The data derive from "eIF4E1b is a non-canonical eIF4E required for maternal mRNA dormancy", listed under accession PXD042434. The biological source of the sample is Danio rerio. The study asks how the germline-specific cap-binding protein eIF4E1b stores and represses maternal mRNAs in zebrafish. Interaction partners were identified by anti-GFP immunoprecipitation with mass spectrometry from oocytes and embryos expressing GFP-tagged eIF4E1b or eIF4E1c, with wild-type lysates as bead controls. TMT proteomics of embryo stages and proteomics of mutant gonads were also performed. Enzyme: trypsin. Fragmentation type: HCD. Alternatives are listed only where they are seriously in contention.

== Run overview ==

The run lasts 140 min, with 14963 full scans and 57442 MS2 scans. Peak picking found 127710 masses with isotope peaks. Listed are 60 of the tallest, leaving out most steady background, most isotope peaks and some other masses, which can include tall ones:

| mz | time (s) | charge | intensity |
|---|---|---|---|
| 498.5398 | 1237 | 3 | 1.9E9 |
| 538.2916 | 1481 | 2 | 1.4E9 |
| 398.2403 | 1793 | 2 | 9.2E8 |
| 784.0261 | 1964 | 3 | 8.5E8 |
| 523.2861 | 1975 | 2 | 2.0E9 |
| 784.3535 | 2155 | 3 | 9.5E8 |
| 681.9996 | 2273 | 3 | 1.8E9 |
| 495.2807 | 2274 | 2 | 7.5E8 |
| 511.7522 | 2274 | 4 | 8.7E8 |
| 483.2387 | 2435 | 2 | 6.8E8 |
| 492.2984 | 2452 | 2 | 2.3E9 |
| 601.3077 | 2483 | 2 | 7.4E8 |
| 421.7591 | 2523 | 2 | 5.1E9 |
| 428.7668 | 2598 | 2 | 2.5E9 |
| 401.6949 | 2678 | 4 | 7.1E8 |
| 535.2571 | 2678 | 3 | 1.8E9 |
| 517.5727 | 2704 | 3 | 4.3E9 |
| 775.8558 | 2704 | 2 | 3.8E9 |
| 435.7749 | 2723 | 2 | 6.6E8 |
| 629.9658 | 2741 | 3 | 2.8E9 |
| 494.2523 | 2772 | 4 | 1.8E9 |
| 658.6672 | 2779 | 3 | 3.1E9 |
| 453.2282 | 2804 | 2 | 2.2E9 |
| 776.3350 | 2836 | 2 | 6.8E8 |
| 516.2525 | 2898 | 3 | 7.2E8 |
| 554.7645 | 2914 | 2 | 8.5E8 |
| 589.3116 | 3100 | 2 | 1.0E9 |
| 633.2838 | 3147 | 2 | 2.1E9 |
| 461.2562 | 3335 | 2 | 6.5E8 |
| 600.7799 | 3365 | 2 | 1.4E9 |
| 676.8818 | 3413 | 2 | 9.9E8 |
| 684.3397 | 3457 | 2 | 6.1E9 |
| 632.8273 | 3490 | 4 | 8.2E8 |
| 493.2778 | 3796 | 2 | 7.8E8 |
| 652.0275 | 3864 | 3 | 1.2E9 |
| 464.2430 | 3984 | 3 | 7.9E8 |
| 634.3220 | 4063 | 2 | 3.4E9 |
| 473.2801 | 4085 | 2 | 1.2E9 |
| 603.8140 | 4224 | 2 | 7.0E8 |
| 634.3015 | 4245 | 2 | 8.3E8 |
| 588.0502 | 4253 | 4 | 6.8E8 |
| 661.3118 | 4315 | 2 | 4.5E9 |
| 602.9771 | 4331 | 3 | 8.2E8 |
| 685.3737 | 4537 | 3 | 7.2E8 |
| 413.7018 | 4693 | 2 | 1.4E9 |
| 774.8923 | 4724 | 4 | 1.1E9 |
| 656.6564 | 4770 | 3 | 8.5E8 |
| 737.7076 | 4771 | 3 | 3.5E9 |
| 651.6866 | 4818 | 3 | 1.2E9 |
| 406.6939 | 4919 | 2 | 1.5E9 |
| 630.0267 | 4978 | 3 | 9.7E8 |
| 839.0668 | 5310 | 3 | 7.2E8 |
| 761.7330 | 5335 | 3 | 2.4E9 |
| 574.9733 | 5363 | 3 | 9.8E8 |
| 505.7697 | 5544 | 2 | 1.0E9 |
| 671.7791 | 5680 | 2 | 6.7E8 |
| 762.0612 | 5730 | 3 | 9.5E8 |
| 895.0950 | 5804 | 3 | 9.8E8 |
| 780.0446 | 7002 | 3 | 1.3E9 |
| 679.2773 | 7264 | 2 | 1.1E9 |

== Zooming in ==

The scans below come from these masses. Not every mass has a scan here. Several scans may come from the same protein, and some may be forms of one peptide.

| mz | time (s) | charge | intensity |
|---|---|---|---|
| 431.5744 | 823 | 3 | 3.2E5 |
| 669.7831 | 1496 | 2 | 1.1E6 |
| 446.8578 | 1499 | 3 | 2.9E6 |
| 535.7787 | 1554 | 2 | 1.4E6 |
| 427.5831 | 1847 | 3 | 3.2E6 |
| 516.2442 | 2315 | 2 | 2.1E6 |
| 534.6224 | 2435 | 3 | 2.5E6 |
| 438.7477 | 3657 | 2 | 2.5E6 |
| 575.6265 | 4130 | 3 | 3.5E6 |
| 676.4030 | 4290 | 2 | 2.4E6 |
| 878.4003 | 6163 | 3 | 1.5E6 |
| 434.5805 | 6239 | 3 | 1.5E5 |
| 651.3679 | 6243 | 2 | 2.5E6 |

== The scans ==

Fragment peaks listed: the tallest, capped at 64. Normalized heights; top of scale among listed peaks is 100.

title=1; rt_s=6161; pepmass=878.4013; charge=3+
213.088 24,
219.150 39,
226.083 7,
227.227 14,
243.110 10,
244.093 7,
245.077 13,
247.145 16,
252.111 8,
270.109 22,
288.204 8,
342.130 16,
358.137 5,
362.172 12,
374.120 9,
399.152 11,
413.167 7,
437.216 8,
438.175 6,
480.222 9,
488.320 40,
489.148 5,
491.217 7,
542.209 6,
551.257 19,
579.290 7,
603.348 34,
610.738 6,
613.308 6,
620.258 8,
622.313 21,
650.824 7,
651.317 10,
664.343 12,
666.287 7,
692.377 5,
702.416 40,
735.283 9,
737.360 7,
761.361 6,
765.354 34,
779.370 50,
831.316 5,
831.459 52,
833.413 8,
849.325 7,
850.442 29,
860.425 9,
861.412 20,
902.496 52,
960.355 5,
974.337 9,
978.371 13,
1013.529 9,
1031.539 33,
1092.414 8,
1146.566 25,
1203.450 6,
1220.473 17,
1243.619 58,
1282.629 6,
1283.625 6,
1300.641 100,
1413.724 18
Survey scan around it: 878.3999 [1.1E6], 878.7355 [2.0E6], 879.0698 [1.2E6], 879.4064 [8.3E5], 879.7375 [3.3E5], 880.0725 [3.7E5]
Annotated peaks:
* 1300.641 = y12
* 1243.619 = y11
* 831.459 = y7
* 902.496 = y8
* 488.320 = y4
* 702.416 = y6
* 219.150 = a2
* 603.348 = y5
* 1031.539 = y9
* 1146.566 = y10
* 213.088 = internal-PD
* 270.109 = internal-GPD
* 622.313 = y11++
* 1413.724 = y13
* 1220.473 = b11
* 342.130 = internal-PDE
* 247.145 = b2
* 245.077 = internal-DE
* 978.371 = b9
* 362.172 = b3
* 399.152 = internal-GPDE
* 243.110 = internal-NQ
* 374.120 = internal-DEE
* 1013.529 = y9-H2O
* 735.283 = b6
* 620.258 = b5
* 288.204 = y2
* 1092.414 = b10
* 413.167 = internal-PDEA
* 244.093 = internal-EN
* 226.083 = internal-EN-H2O
* 491.217 = b4
* 650.824 = y12++
* 849.325 = b8
* 613.308 = y11-H2O++
* 1283.625 = y12-NH3
* 1203.450 = b11-NH3
* 542.209 = internal-PDEAE
* 1282.629 = y12-H2O
* 831.316 = b8-H2O
* 358.137 = internal-GGEN
* 489.148 = internal-DEED
* 960.355 = b9-H2O
Top candidate: FVDEEDGGENQLGPDEAEVDSLIR
Conf.: confident, 99%
Protein: Actin-related protein 2/3 complex subunit 5 (arpc5a, Q803M7)

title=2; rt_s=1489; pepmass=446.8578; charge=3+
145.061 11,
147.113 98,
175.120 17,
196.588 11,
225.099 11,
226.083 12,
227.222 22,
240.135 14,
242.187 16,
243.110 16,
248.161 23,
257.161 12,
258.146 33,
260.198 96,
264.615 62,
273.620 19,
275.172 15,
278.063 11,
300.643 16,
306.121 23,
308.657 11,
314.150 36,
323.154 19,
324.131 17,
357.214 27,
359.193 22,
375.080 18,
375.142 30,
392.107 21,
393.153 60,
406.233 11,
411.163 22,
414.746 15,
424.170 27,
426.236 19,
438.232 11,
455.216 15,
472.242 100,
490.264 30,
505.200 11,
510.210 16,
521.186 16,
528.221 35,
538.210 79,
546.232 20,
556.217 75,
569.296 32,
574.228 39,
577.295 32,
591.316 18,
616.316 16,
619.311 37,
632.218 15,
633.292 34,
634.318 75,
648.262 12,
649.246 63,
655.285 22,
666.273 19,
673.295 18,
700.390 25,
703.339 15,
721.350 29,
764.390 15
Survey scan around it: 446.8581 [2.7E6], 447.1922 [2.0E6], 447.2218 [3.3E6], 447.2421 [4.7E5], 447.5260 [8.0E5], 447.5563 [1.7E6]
Annotated peaks:
* 147.113 = y1
* 538.210 = y4
* 556.217 = b5-H2O
* 649.246 = y5-NH3
* 393.153 = b4-H2O
* 574.228 = b5
* 258.146 = y2-NH3
* 424.170 = y3
* 306.121 = b3-H2O
* 411.163 = b4
* 655.285 = b6-H2O
* 392.107 = internal-QNC[+45.9877]
* 546.232 = a5
* 666.273 = y5
* 673.295 = b6
* 324.131 = b3
* 521.186 = y4-NH3
* 275.172 = y2
* 257.161 = y2-H2O
Top candidate: EGHSYVQNC[+45.9877]QK
Conf.: probable, 90%
Protein: NADH dehydrogenase [ubiquinone] 1 beta subcomplex subunit 10 (ndufb10, Q6PC16)
Probable co-eluting peptide: KLDDFSGSNQTK (3+), giving b2 242.187, y2 248.161, b3 357.214, b4 472.242, y4 490.264, y5 577.295, b5 619.311, y6 634.318, y7 721.350

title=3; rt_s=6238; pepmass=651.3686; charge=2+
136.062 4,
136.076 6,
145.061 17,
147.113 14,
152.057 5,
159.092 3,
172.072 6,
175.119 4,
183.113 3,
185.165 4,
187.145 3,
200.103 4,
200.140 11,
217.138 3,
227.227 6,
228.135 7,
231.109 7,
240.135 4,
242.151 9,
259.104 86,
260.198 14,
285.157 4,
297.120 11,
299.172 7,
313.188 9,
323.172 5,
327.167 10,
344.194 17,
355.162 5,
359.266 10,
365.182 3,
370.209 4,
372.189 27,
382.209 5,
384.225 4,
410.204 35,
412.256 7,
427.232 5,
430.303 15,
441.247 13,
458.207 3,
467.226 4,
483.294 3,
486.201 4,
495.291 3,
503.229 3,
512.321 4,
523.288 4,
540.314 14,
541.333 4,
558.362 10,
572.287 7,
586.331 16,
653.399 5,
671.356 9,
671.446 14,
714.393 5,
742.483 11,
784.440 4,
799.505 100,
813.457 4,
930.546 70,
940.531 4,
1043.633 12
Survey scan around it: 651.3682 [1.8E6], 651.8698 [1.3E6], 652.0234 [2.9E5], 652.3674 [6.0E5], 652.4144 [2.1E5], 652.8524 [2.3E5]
Annotated peaks:
* 799.505 = y8
* 259.104 = b3
* 930.546 = y9
* 372.189 = b4
* 344.194 = a4
* 145.061 = b2
* 430.303 = y4
* 260.198 = y2
* 147.113 = y1
* 671.446 = y6
* 1043.633 = y10
* 200.140 = internal-NL-CO
* 742.483 = y7
* 558.362 = y5
* 359.266 = y3
* 313.188 = internal-ALQ
* 242.151 = internal-LQ
* 228.135 = internal-NL
* 231.109 = a3
* 412.256 = internal-LQAV
* 299.172 = internal-QAV
* 172.072 = internal-GN
* 355.162 = b4-NH3
* 486.201 = b5-NH3
* 541.333 = y5-NH3
* 370.209 = internal-GALQ
* 384.225 = internal-ALQA
* 285.157 = internal-GNL
* 200.103 = internal-QA
* 503.229 = b5
Top candidate: SGNLMGALQAVLK
Conf.: confident, 99%
Protein: Actin-related protein 2/3 complex subunit 5 (arpc5a, Q803M7)

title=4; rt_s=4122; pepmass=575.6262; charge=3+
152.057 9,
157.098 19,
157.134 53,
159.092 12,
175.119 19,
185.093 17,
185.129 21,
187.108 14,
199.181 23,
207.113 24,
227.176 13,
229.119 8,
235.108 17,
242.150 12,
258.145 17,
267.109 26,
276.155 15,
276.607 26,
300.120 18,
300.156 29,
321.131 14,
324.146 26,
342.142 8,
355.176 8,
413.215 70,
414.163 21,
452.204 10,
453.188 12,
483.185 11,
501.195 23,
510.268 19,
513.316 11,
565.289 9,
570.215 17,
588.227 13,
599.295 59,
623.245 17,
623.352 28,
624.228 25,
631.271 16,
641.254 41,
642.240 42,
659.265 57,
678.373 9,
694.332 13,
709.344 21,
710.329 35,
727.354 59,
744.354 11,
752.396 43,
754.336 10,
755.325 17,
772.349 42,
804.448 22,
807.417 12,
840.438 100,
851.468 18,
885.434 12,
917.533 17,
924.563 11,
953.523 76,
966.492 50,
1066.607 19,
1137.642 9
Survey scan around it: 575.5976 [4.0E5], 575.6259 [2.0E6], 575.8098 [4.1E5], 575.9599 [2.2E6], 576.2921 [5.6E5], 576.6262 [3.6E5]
Annotated peaks:
* 840.438 = y6
* 953.523 = y7
* 413.215 = y3
* 727.354 = y5
* 599.295 = y4
* 659.265 = b7
* 157.134 = internal-AI-CO
* 772.349 = b8
* 642.240 = b7-NH3
* 641.254 = b7-H2O
* 710.329 = y5-NH3
* 324.146 = internal-WH
* 267.109 = internal-HE
* 207.113 = y3++
* 199.181 = internal-IL-CO
* 501.195 = b5
* 185.129 = internal-AI
* 414.163 = b4
* 709.344 = y5-H2O
* 157.098 = a2
* 1066.607 = y8
* 300.120 = b3
* 258.145 = y2-H2O
* 755.325 = b8-NH3
* 185.093 = b2
* 570.215 = b6-H2O
* 631.271 = a7
* 276.155 = y2
* 588.227 = b6
* 227.176 = internal-IL
* 159.092 = Imm-W
* 885.434 = b9
* 242.150 = internal-LQ
* 453.188 = internal-WHE
* 744.354 = a8
* 483.185 = b5-H2O
* 452.204 = internal-QWH
* 754.336 = b8-H2O
* 565.289 = internal-LQWH
* 1137.642 = y9
* 355.176 = y5-H2O++
Top candidate: PSDNSSAILLQWHEK
Conf.: confident, 99%
Protein: Actin-related protein 2/3 complex subunit 5 (arpc5a, Q803M7)

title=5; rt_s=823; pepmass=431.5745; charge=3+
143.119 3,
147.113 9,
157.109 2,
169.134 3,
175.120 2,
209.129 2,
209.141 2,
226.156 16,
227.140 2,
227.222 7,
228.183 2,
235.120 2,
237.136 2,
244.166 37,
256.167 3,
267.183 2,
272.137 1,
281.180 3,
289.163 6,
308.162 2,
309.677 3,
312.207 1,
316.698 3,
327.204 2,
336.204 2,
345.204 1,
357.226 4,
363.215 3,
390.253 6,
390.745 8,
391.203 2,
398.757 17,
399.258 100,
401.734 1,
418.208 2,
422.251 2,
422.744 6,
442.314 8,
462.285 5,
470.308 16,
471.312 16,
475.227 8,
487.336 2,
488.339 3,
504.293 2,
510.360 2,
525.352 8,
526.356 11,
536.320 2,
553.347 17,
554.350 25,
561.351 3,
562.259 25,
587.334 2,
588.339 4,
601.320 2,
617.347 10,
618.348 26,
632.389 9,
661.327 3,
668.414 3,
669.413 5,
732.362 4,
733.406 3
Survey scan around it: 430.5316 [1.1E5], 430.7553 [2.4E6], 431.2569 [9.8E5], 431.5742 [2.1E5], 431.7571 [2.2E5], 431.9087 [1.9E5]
Annotated peaks:
* 562.259 = y5
* 226.156 = b2
* 632.389 = b6
* 475.227 = y4
* 289.163 = y2
* 462.285 = b4
* 357.226 = b7-H2O++
* 732.362 = y7
* 316.698 = b6++
* 661.327 = y6
* 363.215 = b3
* 561.351 = b5
* 281.180 = b5++
* 175.120 = y1
* 336.204 = internal-HVV
* 157.109 = y1-H2O
* 418.208 = y3
* 209.129 = b2-NH3
* 504.293 = internal-PHVVA
* 345.204 = b3-H2O
* 272.137 = y2-NH3
Top candidate: KPHVVAVSGENR
Conf.: confident, 99%
Protein: Transcription elongation factor SPT6 (supt6h, Q8UVK2)

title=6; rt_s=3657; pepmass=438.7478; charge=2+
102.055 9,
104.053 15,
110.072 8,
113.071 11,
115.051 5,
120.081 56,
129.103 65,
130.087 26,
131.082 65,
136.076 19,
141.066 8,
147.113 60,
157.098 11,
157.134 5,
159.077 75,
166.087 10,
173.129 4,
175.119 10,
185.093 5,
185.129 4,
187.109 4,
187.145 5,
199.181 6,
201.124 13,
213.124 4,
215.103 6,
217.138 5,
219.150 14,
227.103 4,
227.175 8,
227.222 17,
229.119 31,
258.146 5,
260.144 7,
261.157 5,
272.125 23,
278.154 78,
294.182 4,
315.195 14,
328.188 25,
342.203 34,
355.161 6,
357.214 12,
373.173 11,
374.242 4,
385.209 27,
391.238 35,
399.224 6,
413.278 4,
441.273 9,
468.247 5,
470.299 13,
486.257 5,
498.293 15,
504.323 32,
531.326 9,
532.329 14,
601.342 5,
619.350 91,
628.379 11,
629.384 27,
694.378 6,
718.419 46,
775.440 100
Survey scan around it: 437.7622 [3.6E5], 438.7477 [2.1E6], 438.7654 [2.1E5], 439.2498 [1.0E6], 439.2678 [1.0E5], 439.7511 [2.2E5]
Annotated peaks:
* 775.440 = y7
* 619.350 = y5
* 278.154 = y2
* 159.077 = b2
* 129.103 = y1-H2O
* 131.082 = a2
* 147.113 = y1
* 718.419 = y6
* 391.238 = y3
* 342.203 = internal-DLL
* 504.323 = y4
* 229.119 = internal-DL
* 385.209 = internal-GVDL
* 130.087 = y1-NH3
* 328.188 = internal-VDL
* 272.125 = internal-GVD
* 104.053 = Imm-M
* 201.124 = internal-DL-CO
* 157.098 = internal-GV
* 373.173 = b4
* 441.273 = internal-VDLL
* 141.066 = b2-H2O
* 227.175 = internal-LL
* 260.144 = y2-H2O
* 199.181 = internal-LL-CO
* 215.103 = internal-VD
* 355.161 = b4-H2O
* 258.146 = b3
* 601.342 = y5-H2O
* 486.257 = b5
* 468.247 = b5-H2O
* 187.109 = internal-VD-CO
Top candidate: TGVDLLMK
Conf.: confident, 99%
Protein: Actin-related protein 2/3 complex subunit 5 (arpc5a, Q803M7)

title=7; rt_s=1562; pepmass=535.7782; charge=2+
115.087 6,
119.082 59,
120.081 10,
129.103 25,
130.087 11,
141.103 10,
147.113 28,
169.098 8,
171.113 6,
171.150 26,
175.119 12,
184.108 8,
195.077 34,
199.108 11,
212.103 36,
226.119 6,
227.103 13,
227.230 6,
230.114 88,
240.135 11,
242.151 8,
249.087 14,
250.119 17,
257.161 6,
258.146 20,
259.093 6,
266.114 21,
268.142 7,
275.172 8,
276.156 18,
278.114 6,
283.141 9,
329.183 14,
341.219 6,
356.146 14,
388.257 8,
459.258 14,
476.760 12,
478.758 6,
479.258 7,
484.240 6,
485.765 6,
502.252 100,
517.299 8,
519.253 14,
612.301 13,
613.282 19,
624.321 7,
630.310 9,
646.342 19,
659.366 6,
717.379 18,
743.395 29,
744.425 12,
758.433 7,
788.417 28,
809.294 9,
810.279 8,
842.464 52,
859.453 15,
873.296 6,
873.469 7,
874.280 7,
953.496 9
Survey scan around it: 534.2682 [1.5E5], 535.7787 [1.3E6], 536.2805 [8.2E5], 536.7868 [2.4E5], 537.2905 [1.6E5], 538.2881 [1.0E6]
Annotated peaks:
* 212.103 = b2
* 195.077 = b2-NH3
* 147.113 = y1
* 788.417 = y7
* 129.103 = y1-H2O
* 266.114 = b3-NH3
* 258.146 = y2-NH3
* 646.342 = y5
* 717.379 = y6
* 859.453 = y8
* 240.135 = internal-PAA
* 130.087 = y1-NH3
* 283.141 = b3
* 275.172 = y2
* 388.257 = y3
* 517.299 = y4
* 184.108 = a2
* 479.258 = y9++ 13C
* 257.161 = y2-H2O
* 478.758 = y9++
Top candidate: NPAAAEELQK
Conf.: confident, 99%
Protein: Uncharacterized protein LOC550490 (zgc:86794, Q568E7)

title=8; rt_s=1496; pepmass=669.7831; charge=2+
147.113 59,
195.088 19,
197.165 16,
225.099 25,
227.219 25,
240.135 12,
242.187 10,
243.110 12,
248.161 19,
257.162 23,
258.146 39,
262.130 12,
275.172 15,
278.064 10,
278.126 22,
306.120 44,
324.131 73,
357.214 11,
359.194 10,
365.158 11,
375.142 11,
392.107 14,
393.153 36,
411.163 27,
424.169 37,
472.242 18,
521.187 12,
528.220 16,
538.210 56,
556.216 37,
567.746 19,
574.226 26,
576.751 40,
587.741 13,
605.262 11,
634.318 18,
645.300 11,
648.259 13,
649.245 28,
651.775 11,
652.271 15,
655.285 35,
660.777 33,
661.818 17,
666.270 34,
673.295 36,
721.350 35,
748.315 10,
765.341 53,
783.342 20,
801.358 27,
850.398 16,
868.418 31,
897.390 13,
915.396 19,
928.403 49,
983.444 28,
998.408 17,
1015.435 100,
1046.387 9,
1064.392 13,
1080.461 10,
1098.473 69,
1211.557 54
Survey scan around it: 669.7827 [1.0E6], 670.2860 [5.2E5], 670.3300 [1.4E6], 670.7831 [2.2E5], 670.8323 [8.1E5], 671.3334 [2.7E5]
Same neutral mass as scan 2, at another charge and at about the same time. Recurring here: scan 2's b4, b5, b6, y1, y2, y3, y4 and y5.
Annotated peaks:
* 1015.435 = y8
* 324.131 = b3
* 147.113 = y1
* 538.210 = y4
* 765.341 = y6
* 928.403 = y7
* 306.120 = b3-H2O
* 576.751 = y9++
* 258.146 = y2-NH3
* 424.169 = y3
* 556.216 = b5-H2O
* 673.295 = b6
* 393.153 = b4-H2O
* 655.285 = b6-H2O
* 666.270 = y5
* 660.777 = parent-H2O++
* 649.245 = y5-NH3
* 411.163 = b4
* 801.358 = b7
* 574.226 = b5
* 225.099 = internal-HS
* 257.162 = y2-H2O
* 783.342 = b7-H2O
* 567.746 = y9-H2O++
* 195.088 = internal-GH
* 915.396 = b8
* 998.408 = y8-NH3
* 275.172 = y2
* 392.107 = internal-QNC[+45.9877]
* 1064.392 = b9
* 897.390 = b8-H2O
* 243.110 = internal-QN
* 521.187 = y4-NH3
* 605.262 = y10++
* 645.300 = a6
* 748.315 = y6-NH3
* 278.064 = internal-C[+45.9877]Q
* 1046.387 = b9-H2O
Top candidate: EGHSYVQNC[+45.9877]QK
Conf.: probable, 90%
Protein: NADH dehydrogenase [ubiquinone] 1 beta subcomplex subunit 10 (ndufb10, Q6PC16)
Probable co-eluting peptide: KLDDFSGSNQTK (2+), giving b2 242.187, y2 248.161, b3 357.214, b4 472.242, y6 634.318, y7 721.350, b8 850.398, y8 868.418, y9 983.444, y10 1098.473, y11 1211.557

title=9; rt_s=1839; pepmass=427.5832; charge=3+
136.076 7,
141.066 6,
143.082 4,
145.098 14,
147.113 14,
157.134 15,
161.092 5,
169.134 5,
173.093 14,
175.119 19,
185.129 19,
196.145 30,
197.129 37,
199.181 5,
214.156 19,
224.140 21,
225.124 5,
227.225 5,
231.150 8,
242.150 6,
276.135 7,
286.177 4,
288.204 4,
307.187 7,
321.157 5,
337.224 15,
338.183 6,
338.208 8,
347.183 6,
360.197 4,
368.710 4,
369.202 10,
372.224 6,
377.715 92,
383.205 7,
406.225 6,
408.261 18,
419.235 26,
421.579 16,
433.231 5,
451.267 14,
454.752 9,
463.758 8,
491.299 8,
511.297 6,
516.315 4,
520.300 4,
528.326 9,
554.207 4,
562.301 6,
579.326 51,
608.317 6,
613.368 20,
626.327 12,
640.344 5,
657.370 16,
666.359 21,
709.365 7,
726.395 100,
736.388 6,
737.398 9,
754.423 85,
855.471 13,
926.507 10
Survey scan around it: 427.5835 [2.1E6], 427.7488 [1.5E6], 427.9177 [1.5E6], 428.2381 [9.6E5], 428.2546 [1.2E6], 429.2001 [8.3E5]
Annotated peaks:
* 377.715 = y6++
* 754.423 = y6
* 419.235 = y7-H2O++
* 224.140 = b2-H2O
* 185.129 = internal-LA
* 214.156 = a2
* 408.261 = b4-H2O
* 657.370 = y5
* 421.579 = parent-H2O+++
* 157.134 = internal-LA-CO
* 337.224 = b3-H2O
* 173.093 = internal-AT
* 147.113 = y1
* 145.098 = internal-AT-CO
* 855.471 = y7
* 926.507 = y8
* 369.202 = y6-NH3++
* 737.398 = y6-NH3
* 454.752 = y8-H2O++
* 528.326 = y4
* 338.208 = b3-NH3
* 463.758 = y8++
* 383.205 = internal-PER
* 608.317 = internal-PERPQ
* 736.388 = b7-NH3
* 511.297 = y4-NH3
* 242.150 = b2
* 372.224 = y3
* 640.344 = y5-NH3
* 225.124 = b2-NH3
* 368.710 = y6-H2O++
* 286.177 = internal-LAT
* 520.300 = y9++
Top candidate: QLLATPERPQK
Conf.: confident, 99%
Protein: Uncharacterized protein LOC550490 (zgc:86794, Q568E7)

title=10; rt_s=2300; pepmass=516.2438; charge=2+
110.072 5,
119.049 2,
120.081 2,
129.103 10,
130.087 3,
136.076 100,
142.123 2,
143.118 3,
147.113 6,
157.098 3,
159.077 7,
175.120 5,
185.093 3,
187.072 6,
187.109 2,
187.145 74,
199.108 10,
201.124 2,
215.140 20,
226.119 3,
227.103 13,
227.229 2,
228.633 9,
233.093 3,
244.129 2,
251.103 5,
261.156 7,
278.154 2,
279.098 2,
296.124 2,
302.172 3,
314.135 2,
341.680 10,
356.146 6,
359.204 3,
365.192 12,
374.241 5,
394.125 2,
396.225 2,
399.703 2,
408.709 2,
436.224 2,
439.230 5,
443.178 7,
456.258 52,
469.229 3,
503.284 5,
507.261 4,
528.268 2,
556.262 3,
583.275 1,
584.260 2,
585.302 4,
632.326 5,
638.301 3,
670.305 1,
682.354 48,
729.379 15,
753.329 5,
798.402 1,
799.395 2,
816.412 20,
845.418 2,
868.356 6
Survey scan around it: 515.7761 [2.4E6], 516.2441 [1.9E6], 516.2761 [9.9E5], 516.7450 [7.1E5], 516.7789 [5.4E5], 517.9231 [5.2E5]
Annotated peaks:
* 136.076 = Imm-Y
* 456.258 = y4
* 682.354 = y6
* 227.103 = internal-PE
* 199.108 = internal-PE-CO
* 341.680 = y6++
* 228.633 = y4++
* 159.077 = a2
* 187.072 = b2
* 439.230 = y4-NH3
* 175.120 = y1
* 585.302 = y5
* 157.098 = internal-PS-CO
* 185.093 = internal-PS
* 359.204 = y3
* 845.418 = y7
Top candidate: DAYPEPPSR
Conf.: confident, 99%
Protein: NADH dehydrogenase [ubiquinone] 1 beta subcomplex subunit 10 (ndufb10, Q6PC16)
Probable co-eluting peptide: TLSPEELNK (2+), giving y1 147.113, b2 215.140, y2 261.156, b3 302.172, y3 374.241, y4 503.284, b5 528.268, y5 632.326, y6 729.379, y7 816.412

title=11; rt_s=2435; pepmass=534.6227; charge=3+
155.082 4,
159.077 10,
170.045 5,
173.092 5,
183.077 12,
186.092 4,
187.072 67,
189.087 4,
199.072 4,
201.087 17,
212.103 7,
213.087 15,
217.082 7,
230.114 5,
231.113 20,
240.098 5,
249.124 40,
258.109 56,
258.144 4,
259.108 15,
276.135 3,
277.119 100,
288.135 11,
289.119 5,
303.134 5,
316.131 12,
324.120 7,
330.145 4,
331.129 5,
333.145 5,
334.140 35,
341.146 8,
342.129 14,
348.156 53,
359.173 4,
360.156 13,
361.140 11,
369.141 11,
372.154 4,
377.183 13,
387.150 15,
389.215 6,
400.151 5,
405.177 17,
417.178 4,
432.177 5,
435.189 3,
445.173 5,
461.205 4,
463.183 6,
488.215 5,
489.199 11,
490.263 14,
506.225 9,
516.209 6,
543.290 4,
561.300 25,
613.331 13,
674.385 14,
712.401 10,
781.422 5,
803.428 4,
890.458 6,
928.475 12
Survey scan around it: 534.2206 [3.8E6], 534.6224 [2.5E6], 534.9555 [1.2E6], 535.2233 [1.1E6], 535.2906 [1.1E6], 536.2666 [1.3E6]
Annotated peaks: none made
Top candidate: unassigned

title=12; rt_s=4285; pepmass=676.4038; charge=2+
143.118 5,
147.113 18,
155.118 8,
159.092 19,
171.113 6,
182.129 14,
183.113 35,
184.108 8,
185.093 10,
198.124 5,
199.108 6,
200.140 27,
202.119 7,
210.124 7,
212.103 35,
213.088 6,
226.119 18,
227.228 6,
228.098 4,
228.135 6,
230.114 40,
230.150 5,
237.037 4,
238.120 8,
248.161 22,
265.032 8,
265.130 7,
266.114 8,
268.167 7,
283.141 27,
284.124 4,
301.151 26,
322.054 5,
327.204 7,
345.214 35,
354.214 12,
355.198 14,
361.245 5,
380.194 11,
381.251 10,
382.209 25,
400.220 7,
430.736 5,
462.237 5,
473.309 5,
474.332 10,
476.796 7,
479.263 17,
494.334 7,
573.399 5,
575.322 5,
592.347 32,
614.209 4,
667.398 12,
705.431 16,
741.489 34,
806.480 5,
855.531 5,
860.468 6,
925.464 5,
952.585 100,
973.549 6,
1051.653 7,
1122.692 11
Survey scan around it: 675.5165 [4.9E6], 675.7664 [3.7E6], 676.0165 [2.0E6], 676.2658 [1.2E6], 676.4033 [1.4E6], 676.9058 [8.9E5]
Annotated peaks:
* 952.585 = y9
* 230.114 = b2
* 212.103 = b2-H2O
* 741.489 = y7
* 592.347 = internal-PNPAVL
* 283.141 = b3-H2O
* 301.151 = b3
* 382.209 = b4-H2O
* 248.161 = y2
* 147.113 = y1
* 479.263 = b5-H2O
* 667.398 = parent-H2O++
* 1122.692 = y11
* 380.194 = internal-PNPA
* 474.332 = y4
* 381.251 = internal-PAVL
* 202.119 = a2
* 1051.653 = y10
* 476.796 = y9++
* 268.167 = internal-AVP
* 400.220 = b4
* 494.334 = internal-PAVLI
* 213.088 = b2-NH3
* 860.468 = b9-H2O
* 973.549 = b10-H2O
* 171.113 = internal-AV
* 573.399 = y5
* 855.531 = y8
* 230.150 = y2-H2O
* 361.245 = y3
* 143.118 = internal-AV-CO
* 284.124 = b3-NH3
Top candidate: QTAVPNPAVLITK
Conf.: confident, 99%
Protein: NADH dehydrogenase [ubiquinone] 1 beta subcomplex subunit 10 (ndufb10, Q6PC16)

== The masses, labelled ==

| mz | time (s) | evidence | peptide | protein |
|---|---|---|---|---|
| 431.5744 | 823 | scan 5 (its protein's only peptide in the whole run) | KPHVVAVSGENR | supt6h (rests on one peptide) |
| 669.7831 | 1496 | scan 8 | EGHSYVQNC[+45.9877]QK | ndufb10 |
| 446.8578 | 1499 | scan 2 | EGHSYVQNC[+45.9877]QK | ndufb10 |
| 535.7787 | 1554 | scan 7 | NPAAAEELQK | Uncharacterized protein LOC550490 (Q568E7) |
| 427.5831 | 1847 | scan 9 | QLLATPERPQK | Uncharacterized protein LOC550490 (Q568E7) |
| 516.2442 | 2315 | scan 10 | DAYPEPPSR | ndufb10 |
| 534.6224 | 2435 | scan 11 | not assigned | - |
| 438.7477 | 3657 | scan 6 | TGVDLLMK | arpc5a |
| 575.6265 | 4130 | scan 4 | PSDNSSAILLQWHEK | arpc5a |
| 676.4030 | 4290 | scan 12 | QTAVPNPAVLITK | ndufb10 |
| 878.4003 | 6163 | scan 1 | FVDEEDGGENQLGPDEAEVDSLIR | arpc5a |
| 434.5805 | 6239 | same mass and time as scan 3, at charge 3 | SGNLMGALQAVLK | arpc5a |
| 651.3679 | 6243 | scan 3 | SGNLMGALQAVLK | arpc5a |

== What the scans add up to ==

- Scans 1, 3, 4 and 6: 4 peptides of Actin-related protein 2/3 complex subunit 5 (arpc5a, Q803M7). These scans cover residues 23-59, 100-107 and 116-130 of its 150 residues.
- Scans 2, 8, 10 and 12: 3 peptides of NADH dehydrogenase [ubiquinone] 1 beta subcomplex subunit 10 (ndufb10, Q6PC16). These scans cover residues 8-16, 23-35 and 117-127 of its 170 residues.
- Scans 7 and 9: 2 peptides of Uncharacterized protein LOC550490 (zgc:86794, Q568E7). These scans cover residues 27-37 and 44-53 of its 255 residues.